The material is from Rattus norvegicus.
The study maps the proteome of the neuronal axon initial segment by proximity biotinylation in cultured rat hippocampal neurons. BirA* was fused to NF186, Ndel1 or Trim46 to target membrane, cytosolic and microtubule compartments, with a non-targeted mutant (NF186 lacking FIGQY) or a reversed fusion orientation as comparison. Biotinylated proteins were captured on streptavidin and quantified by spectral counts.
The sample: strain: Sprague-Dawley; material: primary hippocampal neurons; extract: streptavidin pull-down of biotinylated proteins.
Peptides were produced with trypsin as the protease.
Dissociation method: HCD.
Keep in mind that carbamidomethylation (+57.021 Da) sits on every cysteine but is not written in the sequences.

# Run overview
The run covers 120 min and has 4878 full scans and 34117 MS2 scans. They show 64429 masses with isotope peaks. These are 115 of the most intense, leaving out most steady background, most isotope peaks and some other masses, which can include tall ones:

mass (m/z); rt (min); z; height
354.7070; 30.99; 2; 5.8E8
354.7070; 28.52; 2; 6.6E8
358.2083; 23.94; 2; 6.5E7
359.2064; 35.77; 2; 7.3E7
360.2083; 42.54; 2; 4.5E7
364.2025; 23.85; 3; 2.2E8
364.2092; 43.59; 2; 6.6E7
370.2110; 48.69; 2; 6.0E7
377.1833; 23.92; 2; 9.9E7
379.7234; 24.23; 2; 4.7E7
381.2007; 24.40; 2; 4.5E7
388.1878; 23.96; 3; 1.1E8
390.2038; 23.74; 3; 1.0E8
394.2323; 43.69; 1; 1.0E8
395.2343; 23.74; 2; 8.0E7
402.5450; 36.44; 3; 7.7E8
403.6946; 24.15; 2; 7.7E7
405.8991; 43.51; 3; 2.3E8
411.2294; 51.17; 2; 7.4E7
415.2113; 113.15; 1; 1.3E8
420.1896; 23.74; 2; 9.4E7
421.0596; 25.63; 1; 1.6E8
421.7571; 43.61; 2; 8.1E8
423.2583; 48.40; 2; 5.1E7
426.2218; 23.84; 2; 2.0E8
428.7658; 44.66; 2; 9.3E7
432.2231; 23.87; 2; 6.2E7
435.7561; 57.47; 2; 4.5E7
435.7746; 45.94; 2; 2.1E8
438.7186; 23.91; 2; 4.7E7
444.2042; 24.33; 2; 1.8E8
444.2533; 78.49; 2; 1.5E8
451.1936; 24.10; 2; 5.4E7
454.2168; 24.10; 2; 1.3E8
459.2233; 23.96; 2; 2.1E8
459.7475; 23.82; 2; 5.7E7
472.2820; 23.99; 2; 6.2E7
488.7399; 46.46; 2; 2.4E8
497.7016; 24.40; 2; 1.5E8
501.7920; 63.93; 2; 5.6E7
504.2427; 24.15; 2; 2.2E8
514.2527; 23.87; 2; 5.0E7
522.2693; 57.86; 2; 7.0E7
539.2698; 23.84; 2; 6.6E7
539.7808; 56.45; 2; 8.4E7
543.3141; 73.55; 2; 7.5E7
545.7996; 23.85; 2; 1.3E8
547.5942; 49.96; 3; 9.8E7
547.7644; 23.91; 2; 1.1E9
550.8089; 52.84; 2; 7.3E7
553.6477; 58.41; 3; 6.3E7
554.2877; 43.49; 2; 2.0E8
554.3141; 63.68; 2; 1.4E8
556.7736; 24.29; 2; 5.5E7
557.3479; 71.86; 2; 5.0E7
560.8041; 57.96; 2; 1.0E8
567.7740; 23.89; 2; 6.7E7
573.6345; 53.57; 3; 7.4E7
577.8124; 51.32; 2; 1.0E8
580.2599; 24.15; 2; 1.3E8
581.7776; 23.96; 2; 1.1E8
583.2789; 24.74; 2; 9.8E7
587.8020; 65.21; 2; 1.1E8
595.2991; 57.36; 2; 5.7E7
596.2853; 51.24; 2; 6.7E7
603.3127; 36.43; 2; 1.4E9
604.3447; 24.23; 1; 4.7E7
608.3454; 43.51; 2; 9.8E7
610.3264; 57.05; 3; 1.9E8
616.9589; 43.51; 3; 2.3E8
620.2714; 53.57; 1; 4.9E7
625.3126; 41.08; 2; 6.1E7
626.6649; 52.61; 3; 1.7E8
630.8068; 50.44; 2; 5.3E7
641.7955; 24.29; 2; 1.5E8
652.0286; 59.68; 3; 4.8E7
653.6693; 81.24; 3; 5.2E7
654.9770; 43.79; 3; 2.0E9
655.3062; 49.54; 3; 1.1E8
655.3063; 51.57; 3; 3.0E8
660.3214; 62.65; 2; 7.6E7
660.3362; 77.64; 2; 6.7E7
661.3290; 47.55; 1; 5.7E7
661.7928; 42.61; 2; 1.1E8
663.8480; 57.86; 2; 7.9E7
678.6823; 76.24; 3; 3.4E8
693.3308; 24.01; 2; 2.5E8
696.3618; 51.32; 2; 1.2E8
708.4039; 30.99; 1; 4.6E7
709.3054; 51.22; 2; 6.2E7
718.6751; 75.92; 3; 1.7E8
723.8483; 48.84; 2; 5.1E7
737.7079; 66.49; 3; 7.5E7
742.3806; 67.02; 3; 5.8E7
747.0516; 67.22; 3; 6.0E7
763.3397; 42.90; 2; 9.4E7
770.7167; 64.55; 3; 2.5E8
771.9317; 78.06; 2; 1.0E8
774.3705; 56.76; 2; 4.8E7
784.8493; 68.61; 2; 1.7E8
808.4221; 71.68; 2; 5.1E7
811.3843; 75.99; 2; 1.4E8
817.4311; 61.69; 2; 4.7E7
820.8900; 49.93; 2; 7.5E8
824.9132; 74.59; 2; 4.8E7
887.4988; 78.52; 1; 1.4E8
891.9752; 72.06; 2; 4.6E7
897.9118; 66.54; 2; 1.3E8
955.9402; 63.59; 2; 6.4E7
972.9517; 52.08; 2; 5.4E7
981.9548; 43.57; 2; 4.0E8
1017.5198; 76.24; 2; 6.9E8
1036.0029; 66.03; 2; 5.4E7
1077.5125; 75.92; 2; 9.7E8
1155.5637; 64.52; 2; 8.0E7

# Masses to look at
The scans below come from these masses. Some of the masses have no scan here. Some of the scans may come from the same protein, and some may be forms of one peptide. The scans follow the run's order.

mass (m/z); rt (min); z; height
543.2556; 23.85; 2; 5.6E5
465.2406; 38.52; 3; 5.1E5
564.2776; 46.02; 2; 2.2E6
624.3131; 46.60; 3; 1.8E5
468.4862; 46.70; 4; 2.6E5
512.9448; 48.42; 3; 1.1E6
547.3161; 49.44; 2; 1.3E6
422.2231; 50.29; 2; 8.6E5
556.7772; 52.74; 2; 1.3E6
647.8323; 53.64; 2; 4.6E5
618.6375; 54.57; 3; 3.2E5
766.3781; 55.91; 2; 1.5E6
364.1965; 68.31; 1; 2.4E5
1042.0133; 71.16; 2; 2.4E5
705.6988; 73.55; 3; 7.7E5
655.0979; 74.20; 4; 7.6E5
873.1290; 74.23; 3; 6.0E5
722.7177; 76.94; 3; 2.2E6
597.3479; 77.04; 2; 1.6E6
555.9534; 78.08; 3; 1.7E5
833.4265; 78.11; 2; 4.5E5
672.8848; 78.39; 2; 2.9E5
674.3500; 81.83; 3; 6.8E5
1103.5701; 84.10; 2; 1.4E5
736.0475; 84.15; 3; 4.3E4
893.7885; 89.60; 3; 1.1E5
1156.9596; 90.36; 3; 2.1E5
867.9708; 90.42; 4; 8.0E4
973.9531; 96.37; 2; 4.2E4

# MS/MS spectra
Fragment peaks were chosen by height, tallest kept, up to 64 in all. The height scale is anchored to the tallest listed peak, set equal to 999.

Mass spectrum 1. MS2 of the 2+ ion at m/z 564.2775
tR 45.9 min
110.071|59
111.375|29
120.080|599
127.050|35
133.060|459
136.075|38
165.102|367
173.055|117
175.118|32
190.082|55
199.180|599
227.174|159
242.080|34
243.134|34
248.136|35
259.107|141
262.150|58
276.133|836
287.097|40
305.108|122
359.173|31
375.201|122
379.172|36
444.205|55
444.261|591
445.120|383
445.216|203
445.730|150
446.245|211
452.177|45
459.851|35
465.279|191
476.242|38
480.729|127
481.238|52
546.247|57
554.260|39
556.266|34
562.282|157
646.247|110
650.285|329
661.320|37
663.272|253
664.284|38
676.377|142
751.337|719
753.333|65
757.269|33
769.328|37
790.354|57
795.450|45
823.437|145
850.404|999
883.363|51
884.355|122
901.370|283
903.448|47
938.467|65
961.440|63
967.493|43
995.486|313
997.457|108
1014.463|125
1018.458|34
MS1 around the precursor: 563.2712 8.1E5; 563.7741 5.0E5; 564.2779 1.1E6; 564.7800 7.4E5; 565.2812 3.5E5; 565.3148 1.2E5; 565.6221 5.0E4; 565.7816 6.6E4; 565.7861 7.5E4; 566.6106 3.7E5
Best match: FQVTGAMESR via the M+2 peak (firm, 98%)
Assignments: 120.080: immonium F, 175.118: y_1, 248.136: a_2, 259.107: b_2-17, 262.150: y_2, 276.133: b_2, 375.201: b_3, 480.729: y_9-18^2, 554.260: p-18^2, 650.285: y_6, 751.337: y_7, 850.404: y_8, 961.440: y_9-17

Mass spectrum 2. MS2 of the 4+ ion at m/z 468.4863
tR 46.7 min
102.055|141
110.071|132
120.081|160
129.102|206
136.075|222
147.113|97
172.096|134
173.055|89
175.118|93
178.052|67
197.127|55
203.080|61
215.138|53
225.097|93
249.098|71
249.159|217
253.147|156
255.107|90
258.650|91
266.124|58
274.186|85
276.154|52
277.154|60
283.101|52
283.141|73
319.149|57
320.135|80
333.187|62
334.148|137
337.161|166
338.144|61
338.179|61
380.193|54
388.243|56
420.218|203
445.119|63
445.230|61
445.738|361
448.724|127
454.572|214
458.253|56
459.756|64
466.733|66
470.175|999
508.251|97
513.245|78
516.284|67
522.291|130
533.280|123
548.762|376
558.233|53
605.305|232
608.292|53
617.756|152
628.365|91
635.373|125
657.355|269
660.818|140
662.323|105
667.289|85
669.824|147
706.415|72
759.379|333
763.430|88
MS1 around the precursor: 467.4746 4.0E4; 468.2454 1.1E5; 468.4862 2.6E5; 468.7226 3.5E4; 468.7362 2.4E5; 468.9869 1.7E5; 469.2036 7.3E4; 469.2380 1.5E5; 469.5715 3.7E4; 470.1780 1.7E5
Best match: QHAPVEIAEHPCVEVR (firm, 99%)
Assignments: 102.055: immonium E, 110.071: immonium H, 175.118: y_1, 249.098: b_2-17, 266.124: b_2, 274.186: y_2, 319.149: b_3-18, 320.135: b_3-17, 337.161: b_3, 338.144: internal-AEH, 380.193: y_6^2, 448.724: y_7^2, 513.245: y_8^2, 533.280: b_5, 548.762: y_9^2, 605.305: b_11^2, 660.818: y_11-18^2, 662.323: b_6, 669.824: y_11^2, 759.379: y_6

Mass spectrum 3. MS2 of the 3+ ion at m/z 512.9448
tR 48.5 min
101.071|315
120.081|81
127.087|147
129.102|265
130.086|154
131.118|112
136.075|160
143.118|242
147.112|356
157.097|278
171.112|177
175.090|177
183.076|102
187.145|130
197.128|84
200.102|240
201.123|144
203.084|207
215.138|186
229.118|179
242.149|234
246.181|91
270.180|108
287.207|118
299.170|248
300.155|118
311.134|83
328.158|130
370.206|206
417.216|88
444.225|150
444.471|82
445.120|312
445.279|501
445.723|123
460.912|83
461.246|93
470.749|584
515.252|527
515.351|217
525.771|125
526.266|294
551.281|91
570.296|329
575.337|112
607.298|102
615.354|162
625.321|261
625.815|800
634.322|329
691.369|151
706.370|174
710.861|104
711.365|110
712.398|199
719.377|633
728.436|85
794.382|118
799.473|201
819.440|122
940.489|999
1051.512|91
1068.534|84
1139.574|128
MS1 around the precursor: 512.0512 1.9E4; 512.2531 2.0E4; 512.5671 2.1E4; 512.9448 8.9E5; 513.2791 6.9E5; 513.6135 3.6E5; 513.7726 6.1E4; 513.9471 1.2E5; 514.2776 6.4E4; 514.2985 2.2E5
Best match: VGLQAQPMHSELVK (firm, 99%)
Assignments: 101.071: immonium Q, 129.102: a_2, 130.086: y_1-17, 143.118: internal-GL-28, 147.112: y_1, 157.097: b_2, 171.112: internal-GL, 200.102: internal-QA, 242.149: internal-LQ, 246.181: y_2, 270.180: b_3, 299.170: internal-GLQ, 328.158: internal-QAQ, 370.206: internal-GLQA, 460.912: y_12^3, 461.246: y_12^3 isotope, 470.749: y_8^2, 525.771: y_9-18^2, 526.266: y_9-17^2, 570.296: y_10^2, 575.337: y_5, 625.321: y_11-18^2, 625.815: y_11-17^2, 634.322: y_11^2, 710.861: y_13-17^2, 711.365: y_13-17^2 isotope, 712.398: y_6, 719.377: y_13^2, 940.489: y_8, 1051.512: y_9-17, 1139.574: y_10

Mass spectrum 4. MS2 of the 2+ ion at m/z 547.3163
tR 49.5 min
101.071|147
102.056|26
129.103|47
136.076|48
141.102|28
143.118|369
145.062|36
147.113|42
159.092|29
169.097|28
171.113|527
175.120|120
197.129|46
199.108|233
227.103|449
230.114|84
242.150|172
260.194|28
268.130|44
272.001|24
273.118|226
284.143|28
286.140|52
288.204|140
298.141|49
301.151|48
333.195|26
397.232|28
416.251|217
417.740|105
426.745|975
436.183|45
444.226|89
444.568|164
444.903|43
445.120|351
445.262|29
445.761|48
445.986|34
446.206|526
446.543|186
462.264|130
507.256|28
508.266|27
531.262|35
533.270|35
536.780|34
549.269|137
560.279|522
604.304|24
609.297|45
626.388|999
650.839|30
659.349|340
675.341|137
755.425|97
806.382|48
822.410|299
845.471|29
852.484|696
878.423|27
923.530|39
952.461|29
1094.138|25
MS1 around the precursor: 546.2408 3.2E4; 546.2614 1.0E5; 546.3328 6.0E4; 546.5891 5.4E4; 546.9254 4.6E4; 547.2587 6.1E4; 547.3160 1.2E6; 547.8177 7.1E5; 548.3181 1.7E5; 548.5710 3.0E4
Best match: GLAPEPLPTAK (firm, 99%)
Assignments: 102.056: immonium E, 129.103: y_1-18, 141.102: internal-AP-28, 143.118: a_2, 147.113: y_1, 169.097: internal-AP, 171.113: b_2, 199.108: internal-PT, 227.103: internal-PE, 242.150: b_3, 298.141: internal-APE, 416.251: y_4, 417.740: y_8-18^2, 426.745: y_8^2, 462.264: y_9^2, 626.388: y_6, 755.425: y_7, 852.484: y_8

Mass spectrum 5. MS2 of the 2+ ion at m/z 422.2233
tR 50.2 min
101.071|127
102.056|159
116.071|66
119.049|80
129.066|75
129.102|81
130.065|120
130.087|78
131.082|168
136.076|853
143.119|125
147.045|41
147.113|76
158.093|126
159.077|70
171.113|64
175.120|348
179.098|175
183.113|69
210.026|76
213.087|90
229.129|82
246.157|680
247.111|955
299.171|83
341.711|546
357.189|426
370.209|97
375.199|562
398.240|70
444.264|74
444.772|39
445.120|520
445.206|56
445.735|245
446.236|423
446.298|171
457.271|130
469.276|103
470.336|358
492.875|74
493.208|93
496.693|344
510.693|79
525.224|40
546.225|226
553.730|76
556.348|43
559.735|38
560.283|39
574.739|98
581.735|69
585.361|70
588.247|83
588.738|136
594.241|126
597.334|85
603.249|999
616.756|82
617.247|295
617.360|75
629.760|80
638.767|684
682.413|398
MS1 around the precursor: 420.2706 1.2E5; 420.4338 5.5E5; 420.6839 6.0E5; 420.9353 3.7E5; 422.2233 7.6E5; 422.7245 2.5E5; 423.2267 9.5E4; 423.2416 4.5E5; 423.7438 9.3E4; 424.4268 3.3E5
Best match: VGLQAQPM (speculative, 30%)
Assignments: 101.071: immonium Q, 129.102: a_2, 247.111: y_2, 398.240: b_4, 469.276: b_5, 597.334: b_6

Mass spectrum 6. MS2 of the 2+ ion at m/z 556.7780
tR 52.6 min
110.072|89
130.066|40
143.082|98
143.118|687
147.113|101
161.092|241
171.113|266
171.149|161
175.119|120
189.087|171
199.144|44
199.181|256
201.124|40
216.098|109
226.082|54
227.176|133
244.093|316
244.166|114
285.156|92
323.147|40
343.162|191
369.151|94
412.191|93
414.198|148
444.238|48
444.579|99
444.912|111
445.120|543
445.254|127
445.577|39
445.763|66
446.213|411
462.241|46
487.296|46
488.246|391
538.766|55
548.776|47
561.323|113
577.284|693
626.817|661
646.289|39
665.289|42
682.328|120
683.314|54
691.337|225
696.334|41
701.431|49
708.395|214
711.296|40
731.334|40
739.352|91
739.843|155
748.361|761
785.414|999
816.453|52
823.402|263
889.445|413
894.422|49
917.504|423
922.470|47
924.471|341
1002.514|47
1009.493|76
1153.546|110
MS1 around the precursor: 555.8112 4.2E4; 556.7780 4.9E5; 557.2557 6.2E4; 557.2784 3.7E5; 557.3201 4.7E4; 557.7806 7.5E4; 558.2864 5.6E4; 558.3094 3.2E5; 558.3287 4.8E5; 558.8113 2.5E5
Best match: TSTDFSDVIK (good, 90%)
Assignments: 147.113: y_1, 161.092: a_2, 189.087: b_2, 561.323: y_5, 708.395: y_6, 924.471: y_8

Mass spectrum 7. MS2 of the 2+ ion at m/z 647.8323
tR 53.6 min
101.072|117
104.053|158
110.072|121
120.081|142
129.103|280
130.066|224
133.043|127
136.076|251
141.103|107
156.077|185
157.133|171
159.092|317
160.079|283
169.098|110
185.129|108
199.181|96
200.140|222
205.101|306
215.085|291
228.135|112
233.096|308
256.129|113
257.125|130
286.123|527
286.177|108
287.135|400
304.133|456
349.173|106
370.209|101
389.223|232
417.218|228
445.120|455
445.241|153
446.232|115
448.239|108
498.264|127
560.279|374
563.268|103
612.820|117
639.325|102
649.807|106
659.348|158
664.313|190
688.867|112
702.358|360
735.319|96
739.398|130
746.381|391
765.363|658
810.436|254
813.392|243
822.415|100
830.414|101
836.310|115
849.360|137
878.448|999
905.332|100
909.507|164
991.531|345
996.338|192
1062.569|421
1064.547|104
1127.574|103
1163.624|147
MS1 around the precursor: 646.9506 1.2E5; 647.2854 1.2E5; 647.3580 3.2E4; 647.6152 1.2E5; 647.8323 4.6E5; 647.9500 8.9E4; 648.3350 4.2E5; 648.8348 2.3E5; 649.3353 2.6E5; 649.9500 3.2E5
Best match: MTAILTTDVSDK (firm, 99%)
Assignments: 104.053: immonium M, 129.103: y_1-18, 205.101: a_2, 215.085: b_2-18, 233.096: b_2, 286.123: b_3-18, 286.177: internal-TAI, 304.133: b_3, 349.173: y_3, 389.223: a_4, 417.218: b_4, 448.239: y_4, 563.268: y_5, 639.325: p-17^2, 664.313: y_6, 765.363: y_7, 878.448: y_8, 991.531: y_9, 1062.569: y_10, 1163.624: y_11

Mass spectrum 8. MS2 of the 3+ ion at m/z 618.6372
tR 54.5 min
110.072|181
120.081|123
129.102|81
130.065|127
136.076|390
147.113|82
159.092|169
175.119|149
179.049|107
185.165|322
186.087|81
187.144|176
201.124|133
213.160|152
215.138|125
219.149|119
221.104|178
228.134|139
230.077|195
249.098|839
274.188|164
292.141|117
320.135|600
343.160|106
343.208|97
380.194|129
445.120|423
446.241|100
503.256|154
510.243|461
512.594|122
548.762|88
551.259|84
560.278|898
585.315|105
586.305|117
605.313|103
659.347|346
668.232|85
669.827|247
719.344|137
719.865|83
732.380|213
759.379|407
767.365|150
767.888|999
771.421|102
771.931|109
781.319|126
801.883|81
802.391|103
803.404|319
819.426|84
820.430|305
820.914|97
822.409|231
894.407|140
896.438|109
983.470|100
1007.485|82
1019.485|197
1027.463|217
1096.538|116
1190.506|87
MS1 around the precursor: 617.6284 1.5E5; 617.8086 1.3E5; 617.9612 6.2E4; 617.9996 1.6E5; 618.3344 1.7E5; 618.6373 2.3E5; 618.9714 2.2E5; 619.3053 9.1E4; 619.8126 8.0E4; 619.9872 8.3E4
Compared with scan 2, this peptide measures about 17.03 Da lighter. Recurring here: that scan's y_1, y_2, y_6, y_6^2, y_9^2 and y_11^2. Shifted by that mass: scan 2's b_2 to 249.098, b_3 to 320.135.
Best match: [Gln->pyro-Glu]-QHAPVEIAEHPCVEVR (firm, 99%)
Assignments: 110.072: immonium H, 175.119: y_1, 221.104: a_2, 249.098: b_2, 274.188: y_2, 292.141: a_3, 320.135: b_3, 380.194: y_6^2, 548.762: y_9^2, 605.313: y_10^2, 669.827: y_11^2, 759.379: y_6, 767.888: y_13^2, 803.404: y_14^2, 896.438: y_7, 1007.485: y_8-18

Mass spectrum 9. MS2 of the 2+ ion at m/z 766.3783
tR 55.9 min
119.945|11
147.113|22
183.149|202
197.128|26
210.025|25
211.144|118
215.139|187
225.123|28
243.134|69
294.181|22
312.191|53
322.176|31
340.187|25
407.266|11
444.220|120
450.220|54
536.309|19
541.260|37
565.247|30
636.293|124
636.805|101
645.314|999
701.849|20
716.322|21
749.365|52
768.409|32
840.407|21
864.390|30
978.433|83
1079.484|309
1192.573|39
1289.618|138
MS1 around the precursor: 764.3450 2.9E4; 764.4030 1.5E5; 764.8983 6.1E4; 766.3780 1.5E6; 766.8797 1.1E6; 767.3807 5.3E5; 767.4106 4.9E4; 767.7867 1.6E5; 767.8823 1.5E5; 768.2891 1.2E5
Best match: ELPITNDIADSSEK (firm, 99%)
Assignments: 147.113: y_1, 183.149: internal-LP-28, 211.144: internal-LP, 215.139: a_2, 225.123: b_2-18, 243.134: b_2, 312.191: a_3, 322.176: b_3-18, 340.187: b_3, 450.220: y_4, 536.309: b_5-18, 541.260: internal-PITND, 565.247: y_5, 636.805: y_12-17^2, 645.314: y_12^2, 701.849: y_13^2, 749.365: y_7, 864.390: y_8, 978.433: y_9, 1079.484: y_10, 1192.573: y_11, 1289.618: y_12

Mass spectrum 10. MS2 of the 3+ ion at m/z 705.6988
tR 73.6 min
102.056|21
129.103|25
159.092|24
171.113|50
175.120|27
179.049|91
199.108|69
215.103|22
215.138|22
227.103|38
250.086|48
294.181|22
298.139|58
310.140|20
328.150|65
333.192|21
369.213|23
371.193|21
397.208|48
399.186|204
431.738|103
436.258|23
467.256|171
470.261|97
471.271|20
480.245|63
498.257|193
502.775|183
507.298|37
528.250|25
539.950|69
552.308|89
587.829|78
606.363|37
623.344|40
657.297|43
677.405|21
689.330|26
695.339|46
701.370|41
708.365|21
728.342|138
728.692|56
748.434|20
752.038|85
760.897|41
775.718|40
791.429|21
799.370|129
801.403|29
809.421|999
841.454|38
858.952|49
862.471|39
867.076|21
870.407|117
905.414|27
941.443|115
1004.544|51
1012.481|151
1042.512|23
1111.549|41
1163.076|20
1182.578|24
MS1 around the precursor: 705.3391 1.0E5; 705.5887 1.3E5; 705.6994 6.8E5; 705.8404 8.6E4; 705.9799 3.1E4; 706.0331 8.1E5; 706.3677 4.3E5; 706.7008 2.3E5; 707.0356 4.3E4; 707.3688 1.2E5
Best match: TPEAVPPVAAAVAAAAAEESHR (good, 95%)
Assignments: 102.056: immonium E, 171.113: a_2, 175.120: y_1, 199.108: b_2, 227.103: internal-PE, 294.181: internal-VPP, 298.139: internal-PEA, 310.140: b_3-18, 328.150: b_3, 371.193: a_4, 397.208: internal-PEAV, 399.186: b_4, 436.258: internal-PPVAA, 470.261: a_5, 480.245: b_5-18, 498.257: b_5, 528.250: y_4, 657.297: y_5, 760.897: y_16^2, 791.429: b_8, 799.370: y_7, 809.421: y_17^2, 858.952: y_18^2, 862.471: b_9, 870.407: y_8, 941.443: y_9, 1004.544: b_11, 1012.481: y_10, 1111.549: y_11, 1182.578: y_12

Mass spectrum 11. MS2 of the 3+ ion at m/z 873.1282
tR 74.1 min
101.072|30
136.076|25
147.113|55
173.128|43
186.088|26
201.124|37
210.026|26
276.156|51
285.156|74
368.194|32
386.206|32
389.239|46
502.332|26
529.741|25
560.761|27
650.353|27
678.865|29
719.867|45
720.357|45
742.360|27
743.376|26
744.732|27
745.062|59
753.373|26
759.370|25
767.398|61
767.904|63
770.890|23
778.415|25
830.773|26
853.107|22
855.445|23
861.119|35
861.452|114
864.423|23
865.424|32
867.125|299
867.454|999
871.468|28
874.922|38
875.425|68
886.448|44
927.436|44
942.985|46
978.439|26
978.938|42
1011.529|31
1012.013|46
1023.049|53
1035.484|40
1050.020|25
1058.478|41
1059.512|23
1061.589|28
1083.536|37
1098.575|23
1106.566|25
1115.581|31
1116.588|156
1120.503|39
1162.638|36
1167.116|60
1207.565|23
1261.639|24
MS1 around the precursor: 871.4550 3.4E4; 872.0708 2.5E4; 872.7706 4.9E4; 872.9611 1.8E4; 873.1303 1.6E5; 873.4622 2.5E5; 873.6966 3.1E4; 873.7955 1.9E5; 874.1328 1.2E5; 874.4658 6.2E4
Best match: QGVTPLHLASQEGHTDMVTLLLEK (firm, 99%)
Assignments: 101.072: a_1, 147.113: y_1, 173.128: internal-VT-28, 186.088: b_2, 201.124: internal-VT, 276.156: y_2, 285.156: b_3, 368.194: b_4-18, 386.206: b_4, 389.239: y_3, 502.332: y_4, 650.353: y_11^2, 678.865: y_12^2, 719.867: b_14-17^2, 743.376: y_13^2, 778.415: y_21^3, 867.125: p-18^3, 867.454: p-17^3, 886.448: y_16^2, 942.985: y_17^2, 1011.529: y_18^2, 1050.020: b_20-17^2, 1061.589: y_9, 1106.566: b_21-17^2, 1115.581: b_11-17, 1116.588: y_20^2, 1162.638: y_10, 1167.116: y_21^2, 1261.639: b_12

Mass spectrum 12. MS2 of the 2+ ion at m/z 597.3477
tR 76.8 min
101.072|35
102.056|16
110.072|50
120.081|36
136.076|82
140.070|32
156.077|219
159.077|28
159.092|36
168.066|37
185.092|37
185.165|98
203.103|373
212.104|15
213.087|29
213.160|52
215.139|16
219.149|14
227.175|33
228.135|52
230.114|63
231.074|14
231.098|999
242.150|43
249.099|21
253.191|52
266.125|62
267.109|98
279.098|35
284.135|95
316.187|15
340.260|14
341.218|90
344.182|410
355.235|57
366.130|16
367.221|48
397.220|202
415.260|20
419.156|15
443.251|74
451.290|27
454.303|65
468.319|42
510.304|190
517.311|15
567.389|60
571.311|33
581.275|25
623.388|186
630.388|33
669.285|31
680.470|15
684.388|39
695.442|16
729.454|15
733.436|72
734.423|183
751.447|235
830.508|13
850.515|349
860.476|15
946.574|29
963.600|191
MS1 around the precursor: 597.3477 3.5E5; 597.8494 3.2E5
Best match: TEIVQLLLQH (firm, 99%)
Assignments: 101.072: immonium Q, 102.056: immonium E, 110.072: immonium H, 156.077: y_1, 185.165: internal-IV-28, 203.103: a_2, 213.087: b_2-18, 213.160: internal-IV, 227.175: internal-LL, 228.135: internal-VQ, 231.098: b_2, 242.150: internal-QL, 266.125: y_2-18, 267.109: y_2-17, 284.135: y_2, 316.187: a_3, 340.260: internal-LLL, 341.218: internal-IVQ, 344.182: b_3, 355.235: internal-QLL, 397.220: y_3, 443.251: b_4, 454.303: internal-IVQL, 468.319: internal-QLLL, 510.304: y_4, 571.311: b_5, 623.388: y_5, 684.388: b_6, 734.423: y_6-17, 751.447: y_6, 850.515: y_7, 946.574: y_8-17, 963.600: y_8

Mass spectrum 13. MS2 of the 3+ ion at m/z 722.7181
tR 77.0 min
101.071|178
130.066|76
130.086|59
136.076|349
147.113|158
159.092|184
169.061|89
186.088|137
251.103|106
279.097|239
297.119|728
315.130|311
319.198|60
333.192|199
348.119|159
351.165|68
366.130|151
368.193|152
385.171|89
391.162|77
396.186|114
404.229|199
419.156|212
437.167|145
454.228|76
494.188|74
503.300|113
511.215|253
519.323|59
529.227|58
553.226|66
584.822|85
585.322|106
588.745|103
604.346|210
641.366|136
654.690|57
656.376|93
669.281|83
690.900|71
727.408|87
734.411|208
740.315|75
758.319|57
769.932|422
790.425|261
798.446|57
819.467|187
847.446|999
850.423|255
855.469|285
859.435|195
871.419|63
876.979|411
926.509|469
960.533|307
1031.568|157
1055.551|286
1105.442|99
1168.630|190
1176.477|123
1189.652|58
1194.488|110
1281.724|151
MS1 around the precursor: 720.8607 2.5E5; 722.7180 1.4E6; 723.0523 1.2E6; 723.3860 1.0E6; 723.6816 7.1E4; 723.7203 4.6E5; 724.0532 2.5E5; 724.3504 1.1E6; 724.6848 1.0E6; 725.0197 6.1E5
Best match: EGQVDVASVLLEAGAAHSLATK (firm, 99%)
Assignments: 101.071: immonium Q, 130.086: y_1-17, 147.113: y_1, 169.061: b_2-18, 186.088: internal-GQ, 297.119: b_3-18, 315.130: b_3, 319.198: y_3, 396.186: b_4-18, 511.215: b_5-18, 519.323: y_5, 529.227: b_5, 584.822: y_12^2, 585.322: y_12^2 isotope, 641.366: y_13^2, 656.376: y_6, 690.900: y_14^2, 727.408: y_7, 734.411: y_15^2, 769.932: y_16^2, 798.446: y_8, 819.467: y_17^2, 855.469: y_9, 859.435: b_18-17^2, 876.979: y_18^2, 926.509: y_10, 1055.551: y_11, 1168.630: y_12, 1281.724: y_13

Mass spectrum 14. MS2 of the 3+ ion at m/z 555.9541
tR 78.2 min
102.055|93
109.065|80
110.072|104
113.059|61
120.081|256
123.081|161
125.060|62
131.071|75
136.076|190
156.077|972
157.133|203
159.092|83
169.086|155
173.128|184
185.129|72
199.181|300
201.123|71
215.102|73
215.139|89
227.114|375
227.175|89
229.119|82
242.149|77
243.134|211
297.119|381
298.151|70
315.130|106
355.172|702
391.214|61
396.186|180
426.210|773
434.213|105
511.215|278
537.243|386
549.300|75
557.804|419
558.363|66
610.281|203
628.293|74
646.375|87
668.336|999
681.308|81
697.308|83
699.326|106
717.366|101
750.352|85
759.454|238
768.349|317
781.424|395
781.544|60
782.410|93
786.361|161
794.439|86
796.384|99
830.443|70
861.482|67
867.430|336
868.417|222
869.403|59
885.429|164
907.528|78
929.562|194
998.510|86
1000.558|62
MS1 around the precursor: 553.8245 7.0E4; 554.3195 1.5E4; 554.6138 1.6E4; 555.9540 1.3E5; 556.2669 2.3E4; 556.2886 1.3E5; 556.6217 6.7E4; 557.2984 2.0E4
Relative to scan 13, the neutral mass is about 500.29 Da lighter. Shared peaks include that scan's b_3. Shifted by that mass: scan 13's y_7 to 227.114 (y_2 here), y_8 to 298.151 (y_3 here), y_9 to 355.172 (y_4 here), y_10 to 426.210 (y_5 here), y_12 to 668.336 (y_7 here).
Best match: EGQVDVASVLLEAGAAH (firm, 99%)
Assignments: 102.055: a_1, 110.072: immonium H, 156.077: y_1, 199.181: internal-LL-28, 215.102: internal-VD, 215.139: internal-LE-28, 227.114: y_2, 227.175: internal-LL, 243.134: internal-LE, 297.119: b_3-18, 298.151: y_3, 315.130: b_3, 355.172: y_4, 391.214: y_8^2, 396.186: b_4-18, 426.210: y_5, 511.215: b_5-18, 537.243: y_6-18, 610.281: b_6-18, 628.293: b_6, 668.336: y_7, 699.326: b_7, 768.349: b_8-18, 781.424: y_8, 786.361: b_8, 885.429: b_9, 998.510: b_10

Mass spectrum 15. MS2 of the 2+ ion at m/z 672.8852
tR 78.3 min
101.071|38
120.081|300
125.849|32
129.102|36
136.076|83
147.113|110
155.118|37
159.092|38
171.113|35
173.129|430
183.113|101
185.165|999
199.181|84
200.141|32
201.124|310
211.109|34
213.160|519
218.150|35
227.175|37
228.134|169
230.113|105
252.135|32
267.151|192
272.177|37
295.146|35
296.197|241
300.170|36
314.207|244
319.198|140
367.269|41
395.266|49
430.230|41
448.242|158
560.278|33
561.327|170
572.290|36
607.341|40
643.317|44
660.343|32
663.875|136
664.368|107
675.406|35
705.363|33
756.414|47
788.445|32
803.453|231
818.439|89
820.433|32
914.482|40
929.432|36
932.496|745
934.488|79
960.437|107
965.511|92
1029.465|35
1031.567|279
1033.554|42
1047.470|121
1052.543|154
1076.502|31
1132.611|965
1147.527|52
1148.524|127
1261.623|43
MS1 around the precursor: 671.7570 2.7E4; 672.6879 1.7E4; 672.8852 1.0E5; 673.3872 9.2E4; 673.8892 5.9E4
Best match: LVTVEELLETAK (firm, 99%)
Assignments: 129.102: y_1-18, 147.113: y_1, 185.165: a_2, 199.181: internal-LL-28, 200.141: y_2-18, 201.124: y_2-17, 213.160: b_2, 218.150: y_2, 227.175: internal-LL, 296.197: b_3-18, 314.207: b_3, 319.198: y_3, 395.266: b_4-18, 430.230: y_4-18, 448.242: y_4, 561.327: y_5, 607.341: y_11-18^2, 663.875: p-18^2, 664.368: p-17^2, 803.453: y_7, 914.482: y_8-18, 932.496: y_8, 1031.567: y_9, 1132.611: y_10

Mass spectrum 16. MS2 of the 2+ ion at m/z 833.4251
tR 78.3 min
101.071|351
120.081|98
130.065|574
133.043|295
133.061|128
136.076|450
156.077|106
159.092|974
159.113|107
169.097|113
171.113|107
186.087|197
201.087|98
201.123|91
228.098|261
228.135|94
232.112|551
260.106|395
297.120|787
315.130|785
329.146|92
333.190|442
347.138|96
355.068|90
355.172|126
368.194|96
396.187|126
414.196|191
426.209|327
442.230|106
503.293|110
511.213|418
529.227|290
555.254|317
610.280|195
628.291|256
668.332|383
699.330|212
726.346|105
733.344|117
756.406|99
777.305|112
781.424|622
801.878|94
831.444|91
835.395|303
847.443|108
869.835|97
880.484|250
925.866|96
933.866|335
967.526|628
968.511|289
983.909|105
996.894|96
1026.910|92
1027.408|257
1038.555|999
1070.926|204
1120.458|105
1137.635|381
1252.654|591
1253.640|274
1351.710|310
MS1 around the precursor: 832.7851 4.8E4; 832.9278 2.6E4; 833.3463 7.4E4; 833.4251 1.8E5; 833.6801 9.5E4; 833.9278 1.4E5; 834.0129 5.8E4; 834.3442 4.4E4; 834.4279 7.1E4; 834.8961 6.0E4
Same neutral mass as scan 14, in a different charge state and at about the same time. Shared peaks include that scan's b_3, b_6, b_7, y_1, y_4, y_5, y_7 and y_8.
Best match: EGQVDVASVLLEAGAAH (firm, 99%)
Assignments: 101.071: immonium Q, 156.077: y_1, 171.113: internal-VA, 186.087: internal-GQ, 201.087: internal-EA, 228.135: internal-QV, 297.120: b_3-18, 315.130: b_3, 329.146: internal-EAGA, 355.172: y_4, 396.187: b_4-18, 414.196: b_4, 426.209: y_5, 442.230: internal-QVDV, 511.213: b_5-18, 529.227: b_5, 555.254: y_6, 610.280: b_6-18, 628.291: b_6, 668.332: y_7, 699.330: b_7, 781.424: y_8, 880.484: y_9, 967.526: y_10, 1038.555: y_11, 1137.635: y_12, 1252.654: y_13, 1351.710: y_14

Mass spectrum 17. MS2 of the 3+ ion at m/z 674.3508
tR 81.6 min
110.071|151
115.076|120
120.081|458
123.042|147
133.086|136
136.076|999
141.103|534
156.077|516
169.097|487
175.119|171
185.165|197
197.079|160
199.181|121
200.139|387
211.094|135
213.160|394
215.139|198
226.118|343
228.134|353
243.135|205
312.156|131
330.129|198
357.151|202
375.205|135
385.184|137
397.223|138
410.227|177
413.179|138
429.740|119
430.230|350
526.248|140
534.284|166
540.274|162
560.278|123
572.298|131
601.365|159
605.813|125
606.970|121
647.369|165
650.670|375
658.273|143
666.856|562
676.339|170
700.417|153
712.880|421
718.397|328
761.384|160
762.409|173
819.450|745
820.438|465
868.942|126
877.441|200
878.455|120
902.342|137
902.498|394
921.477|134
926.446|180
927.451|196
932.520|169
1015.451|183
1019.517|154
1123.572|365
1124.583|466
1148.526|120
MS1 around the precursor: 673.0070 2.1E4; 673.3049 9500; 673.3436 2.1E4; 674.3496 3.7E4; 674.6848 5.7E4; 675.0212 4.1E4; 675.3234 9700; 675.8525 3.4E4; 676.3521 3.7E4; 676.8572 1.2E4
Best match: APVDDVTLDYLTALHVAAH (firm, 99%)
Assignments: 110.071: immonium H, 136.076: immonium Y, 141.103: a_2, 156.077: y_1, 169.097: b_2, 312.156: internal-PVD, 330.129: internal-VDD, 397.223: y_4, 410.227: y_8^2, 526.248: internal-PVDDV, 534.284: y_5, 605.813: y_11^2, 647.369: y_6, 650.670: y_18^3, 712.880: y_13^2, 718.397: y_7, 762.409: y_14^2, 819.450: y_8, 877.441: y_16^2, 926.446: b_9, 927.451: b_9 isotope, 932.520: y_9

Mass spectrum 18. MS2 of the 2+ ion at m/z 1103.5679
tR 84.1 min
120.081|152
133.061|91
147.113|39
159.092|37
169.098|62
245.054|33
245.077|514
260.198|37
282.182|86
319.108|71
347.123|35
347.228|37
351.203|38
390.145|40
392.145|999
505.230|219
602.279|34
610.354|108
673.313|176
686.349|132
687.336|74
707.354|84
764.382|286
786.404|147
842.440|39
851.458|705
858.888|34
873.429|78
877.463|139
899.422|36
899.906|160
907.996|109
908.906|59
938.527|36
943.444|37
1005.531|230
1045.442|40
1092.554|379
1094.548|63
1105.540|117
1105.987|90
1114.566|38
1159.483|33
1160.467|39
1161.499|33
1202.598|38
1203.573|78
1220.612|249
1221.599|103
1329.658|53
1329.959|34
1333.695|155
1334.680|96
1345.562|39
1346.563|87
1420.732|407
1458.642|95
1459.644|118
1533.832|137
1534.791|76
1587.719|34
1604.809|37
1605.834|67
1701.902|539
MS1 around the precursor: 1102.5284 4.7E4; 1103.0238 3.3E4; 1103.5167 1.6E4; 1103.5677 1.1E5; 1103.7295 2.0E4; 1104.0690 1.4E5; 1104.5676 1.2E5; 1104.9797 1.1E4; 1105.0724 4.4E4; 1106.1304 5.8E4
Best match: DEFLPALSLQSGALGGSSESLK (firm, 99%)
Assignments: 120.081: immonium F, 147.113: y_1, 169.098: internal-PA, 245.077: b_2, 260.198: y_2, 282.182: internal-LPA, 347.228: y_3, 392.145: b_3, 505.230: b_4, 602.279: b_5, 610.354: internal-PALSLQ, 673.313: b_6, 707.354: y_7, 764.382: y_8, 786.404: b_7, 842.440: y_18-18^2, 851.458: y_18^2, 873.429: b_8, 877.463: y_9, 907.996: y_19^2, 1005.531: y_11, 1092.554: y_12, 1094.548: p-18^2, 1114.566: b_10, 1202.598: y_13-18, 1203.573: y_13-17, 1220.612: y_13, 1329.658: b_13, 1333.695: y_14, 1420.732: y_15, 1533.832: y_16, 1701.902: y_18

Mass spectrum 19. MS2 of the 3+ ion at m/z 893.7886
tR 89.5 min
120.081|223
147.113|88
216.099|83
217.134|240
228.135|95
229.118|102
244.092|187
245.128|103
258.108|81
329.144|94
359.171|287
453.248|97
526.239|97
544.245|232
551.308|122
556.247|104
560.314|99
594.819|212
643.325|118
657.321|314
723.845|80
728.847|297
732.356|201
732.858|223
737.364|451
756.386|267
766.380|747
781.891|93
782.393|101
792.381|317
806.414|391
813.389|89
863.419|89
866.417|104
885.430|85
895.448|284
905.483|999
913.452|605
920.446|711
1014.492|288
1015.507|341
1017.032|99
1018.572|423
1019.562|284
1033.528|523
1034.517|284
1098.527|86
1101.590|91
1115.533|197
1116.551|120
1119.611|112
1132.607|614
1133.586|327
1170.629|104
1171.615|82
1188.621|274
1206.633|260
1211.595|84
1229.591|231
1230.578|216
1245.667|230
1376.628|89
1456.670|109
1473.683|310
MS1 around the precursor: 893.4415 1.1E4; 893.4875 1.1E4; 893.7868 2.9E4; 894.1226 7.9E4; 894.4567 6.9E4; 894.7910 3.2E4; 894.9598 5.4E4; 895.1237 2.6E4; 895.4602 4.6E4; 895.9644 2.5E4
Best match: AQIHLDQVITSPFNTTFPLDYMK (firm, 99%)
Assignments: 120.081: immonium F, 147.113: y_1, 216.099: internal-NT, 217.134: internal-PF-28, 228.135: internal-QV, 229.118: internal-LD, 244.092: internal-DQ, 245.128: internal-PF, 359.171: internal-PFN, 453.248: b_8^2, 551.308: b_10-18^2, 556.247: y_4, 560.314: b_10^2, 594.819: b_11-18^2, 728.847: y_12-17^2, 737.364: y_12^2, 766.380: y_6, 806.414: b_7, 895.448: y_7-18, 905.483: b_8, 913.452: y_7, 1014.492: y_8, 1018.572: b_9, 1098.527: y_9-17, 1101.590: b_10-18, 1115.533: y_9, 1119.611: b_10, 1188.621: b_11-18, 1206.633: b_11, 1211.595: y_10-18, 1229.591: y_10, 1456.670: y_12-17, 1473.683: y_12

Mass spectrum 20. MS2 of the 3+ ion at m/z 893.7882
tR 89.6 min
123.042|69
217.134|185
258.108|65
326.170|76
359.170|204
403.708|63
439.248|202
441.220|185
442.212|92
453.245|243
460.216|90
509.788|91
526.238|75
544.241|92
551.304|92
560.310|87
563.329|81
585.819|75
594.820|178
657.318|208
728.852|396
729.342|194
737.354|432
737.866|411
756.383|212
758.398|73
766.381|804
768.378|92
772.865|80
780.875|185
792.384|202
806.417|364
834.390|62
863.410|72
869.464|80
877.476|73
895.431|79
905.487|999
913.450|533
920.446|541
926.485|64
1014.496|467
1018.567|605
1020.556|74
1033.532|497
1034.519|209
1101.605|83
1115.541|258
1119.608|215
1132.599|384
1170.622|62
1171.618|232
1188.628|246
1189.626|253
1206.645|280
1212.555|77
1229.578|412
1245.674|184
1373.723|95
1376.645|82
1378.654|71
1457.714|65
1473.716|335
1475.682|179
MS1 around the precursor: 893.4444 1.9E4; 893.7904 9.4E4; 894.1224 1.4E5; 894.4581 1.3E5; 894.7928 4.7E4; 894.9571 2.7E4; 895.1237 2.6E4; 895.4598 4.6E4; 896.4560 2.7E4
The same precursor as scan 19 and at about the same time. Recurring here: scan 19's b_10^2, b_11, y_6, y_7, y_8, y_9, y_10 and y_12^2.
Best match: AQIHLDQVITSPFNTTFPLDYMK (firm, 99%)
Assignments: 326.170: internal-PLD, 359.170: internal-PFN, 403.708: b_7^2, 441.220: y_3, 453.245: b_8^2, 460.216: internal-PFNT, 509.788: b_9^2, 551.304: b_10-18^2, 560.310: b_10^2, 563.329: b_5, 594.820: b_11-18^2, 728.852: y_12-17^2, 737.354: y_12^2, 766.381: y_6, 780.875: y_13^2, 806.417: b_7, 895.431: y_7-18, 905.487: b_8, 913.450: y_7, 1014.496: y_8, 1018.567: b_9, 1101.605: b_10-18, 1115.541: y_9, 1119.608: b_10, 1188.628: b_11-18, 1189.626: b_11-17, 1206.645: b_11, 1212.555: y_10-17, 1229.578: y_10, 1376.645: y_11, 1473.716: y_12

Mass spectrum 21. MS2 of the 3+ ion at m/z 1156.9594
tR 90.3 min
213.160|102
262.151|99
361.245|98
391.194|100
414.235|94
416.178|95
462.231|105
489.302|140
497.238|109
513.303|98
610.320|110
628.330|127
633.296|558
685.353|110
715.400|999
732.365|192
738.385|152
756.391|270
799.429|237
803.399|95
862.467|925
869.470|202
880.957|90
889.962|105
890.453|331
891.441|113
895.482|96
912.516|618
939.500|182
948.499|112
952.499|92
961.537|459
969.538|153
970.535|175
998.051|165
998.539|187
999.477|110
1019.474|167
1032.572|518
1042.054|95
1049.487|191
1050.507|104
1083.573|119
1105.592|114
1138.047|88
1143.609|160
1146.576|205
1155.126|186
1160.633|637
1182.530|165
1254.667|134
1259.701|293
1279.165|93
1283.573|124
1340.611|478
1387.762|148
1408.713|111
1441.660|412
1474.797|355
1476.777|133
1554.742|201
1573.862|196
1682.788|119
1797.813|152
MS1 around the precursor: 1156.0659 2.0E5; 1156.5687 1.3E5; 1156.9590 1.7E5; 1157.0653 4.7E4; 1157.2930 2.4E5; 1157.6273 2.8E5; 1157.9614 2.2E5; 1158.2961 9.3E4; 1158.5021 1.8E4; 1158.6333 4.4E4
Best match: IKQDSNLIGPEGGVLSSTVVSQVQAVFPEGALTK (good, 90%)
Assignments: 213.160: internal-VL, 361.245: y_3, 414.235: internal-VVSQ, 489.302: y_5, 715.400: y_7, 799.429: b_7, 862.467: y_8, 889.962: b_18-18^2, 890.453: b_18-17^2, 895.482: b_8-17, 912.516: b_8, 939.500: b_19-18^2, 948.499: b_19^2, 961.537: y_9, 969.538: b_9, 970.535: b_9 isotope, 998.051: b_20^2, 1032.572: y_10, 1105.592: b_22^2, 1143.609: y_11-17, 1155.126: b_23^2, 1160.633: y_11, 1254.667: b_25^2, 1259.701: y_12, 1387.762: y_13, 1474.797: y_14, 1573.862: y_15

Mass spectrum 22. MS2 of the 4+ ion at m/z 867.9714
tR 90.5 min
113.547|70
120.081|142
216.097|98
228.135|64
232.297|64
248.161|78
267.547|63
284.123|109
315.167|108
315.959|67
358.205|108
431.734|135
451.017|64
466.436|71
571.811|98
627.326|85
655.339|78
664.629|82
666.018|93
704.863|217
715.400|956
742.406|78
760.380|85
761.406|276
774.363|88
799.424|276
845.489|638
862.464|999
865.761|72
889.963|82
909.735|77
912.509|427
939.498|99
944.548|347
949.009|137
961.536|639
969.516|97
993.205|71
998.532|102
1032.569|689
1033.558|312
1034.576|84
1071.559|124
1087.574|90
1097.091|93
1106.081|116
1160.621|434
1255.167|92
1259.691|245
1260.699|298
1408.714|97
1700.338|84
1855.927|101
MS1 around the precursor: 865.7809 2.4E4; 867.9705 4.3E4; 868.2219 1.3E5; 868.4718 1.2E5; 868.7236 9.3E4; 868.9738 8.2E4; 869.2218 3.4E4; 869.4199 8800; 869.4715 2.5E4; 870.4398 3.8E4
Same neutral mass as scan 21, at another charge and at about the same time. The peaks in common include scan 21's b_7, b_8, y_7, y_8, y_9, y_10, y_11 and y_12.
Best match: IKQDSNLIGPEGGVLSSTVVSQVQAVFPEGALTK (good, 90%)
Assignments: 120.081: immonium F, 216.097: internal-SQ, 228.135: internal-NL, 248.161: y_2, 284.123: internal-GPE, 315.167: internal-SNL, 358.205: y_7^2, 431.734: y_8^2, 571.811: y_11-18^2, 655.339: b_13^2, 704.863: b_14^2, 715.400: y_7, 761.406: b_15^2, 799.424: b_7, 862.464: y_8, 889.963: b_18-18^2, 912.509: b_8, 939.498: b_19-18^2, 961.536: y_9, 1032.569: y_10, 1097.091: b_22-17^2, 1160.621: y_11, 1259.691: y_12, 1260.699: y_12 isotope

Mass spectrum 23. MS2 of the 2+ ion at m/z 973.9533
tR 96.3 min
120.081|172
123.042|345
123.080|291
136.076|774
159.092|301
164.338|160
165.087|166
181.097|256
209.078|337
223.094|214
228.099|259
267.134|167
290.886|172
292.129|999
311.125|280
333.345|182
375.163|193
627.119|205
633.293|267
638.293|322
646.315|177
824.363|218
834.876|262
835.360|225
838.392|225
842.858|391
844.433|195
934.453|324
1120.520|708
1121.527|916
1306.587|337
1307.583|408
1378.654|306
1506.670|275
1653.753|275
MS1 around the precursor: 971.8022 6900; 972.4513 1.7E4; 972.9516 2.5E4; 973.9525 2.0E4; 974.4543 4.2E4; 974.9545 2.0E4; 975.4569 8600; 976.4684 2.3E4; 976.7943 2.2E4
Best match: SHVNEAGESKSAASEEGQK via the M+2 peak (speculative, 30%)
Assignments: 638.293: b_6, 824.363: b_8, 1121.527: y_11, 1307.583: y_13, 1378.654: y_14

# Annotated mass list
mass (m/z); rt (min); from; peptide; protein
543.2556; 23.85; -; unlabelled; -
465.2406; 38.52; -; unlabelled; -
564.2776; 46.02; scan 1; FQVTGAMESR via the M+2 peak; Ank2
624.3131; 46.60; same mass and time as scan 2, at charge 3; QHAPVEIAEHPCVEVR; Ank2
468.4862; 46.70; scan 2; QHAPVEIAEHPCVEVR; Ank2
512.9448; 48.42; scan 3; VGLQAQPMHSELVK; Ank2
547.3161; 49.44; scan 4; GLAPEPLPTAK; Ank2
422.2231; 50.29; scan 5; VGLQAQPM (only a guess); Ank2, if the peptide is right
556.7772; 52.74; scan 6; TSTDFSDVIK; Ank2
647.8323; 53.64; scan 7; MTAILTTDVSDK; Ank2
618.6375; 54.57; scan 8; [Gln->pyro-Glu]-QHAPVEIAEHPCVEVR; Ank2
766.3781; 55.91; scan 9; ELPITNDIADSSEK; Ank2
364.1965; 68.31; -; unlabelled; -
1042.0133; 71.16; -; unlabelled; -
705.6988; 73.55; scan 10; TPEAVPPVAAAVAAAAAEESHR; Ank2
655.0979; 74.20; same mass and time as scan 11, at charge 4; QGVTPLHLASQEGHTDMVTLLLEK; Ank2
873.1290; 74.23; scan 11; QGVTPLHLASQEGHTDMVTLLLEK; Ank2
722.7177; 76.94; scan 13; EGQVDVASVLLEAGAAHSLATK; Ank2
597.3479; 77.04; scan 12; TEIVQLLLQH; Ank2
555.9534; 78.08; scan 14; EGQVDVASVLLEAGAAH; Ank2
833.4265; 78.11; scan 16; EGQVDVASVLLEAGAAH; Ank2
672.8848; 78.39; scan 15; LVTVEELLETAK; Tcp11l1
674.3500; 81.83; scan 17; APVDDVTLDYLTALHVAAH; Ank2
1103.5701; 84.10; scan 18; DEFLPALSLQSGALGGSSESLK; Ank2
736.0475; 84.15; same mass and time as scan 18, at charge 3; DEFLPALSLQSGALGGSSESLK; Ank2
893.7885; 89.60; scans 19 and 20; AQIHLDQVITSPFNTTFPLDYMK; Ank2
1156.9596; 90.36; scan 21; IKQDSNLIGPEGGVLSSTVVSQVQAVFPEGALTK; Ank2
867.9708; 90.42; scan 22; IKQDSNLIGPEGGVLSSTVVSQVQAVFPEGALTK; Ank2
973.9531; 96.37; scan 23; SHVNEAGESKSAASEEGQK via the M+2 peak (only a guess); Tcp11l1, if the peptide is right

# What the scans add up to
- Scans 1, 2, 3, 4, 6, 7, 8, 9, 10, 11, 12, 13, 14, 16, 17, 18, 19, 20, 21 and 22: 16 peptides of Ankyrin 2 (Ank2, A0A0G2KAS9). These scans cover residues 371-389, 525-534, 555-576, 676-699, 1172-1205, 1209-1222, 1532-1543, 1619-1634, 1757-1767, 2064-2073, 2102-2123, 2149-2158, 2179-2223 and 2295-2308 of its 4013 residues. Scan 5 may belong here too.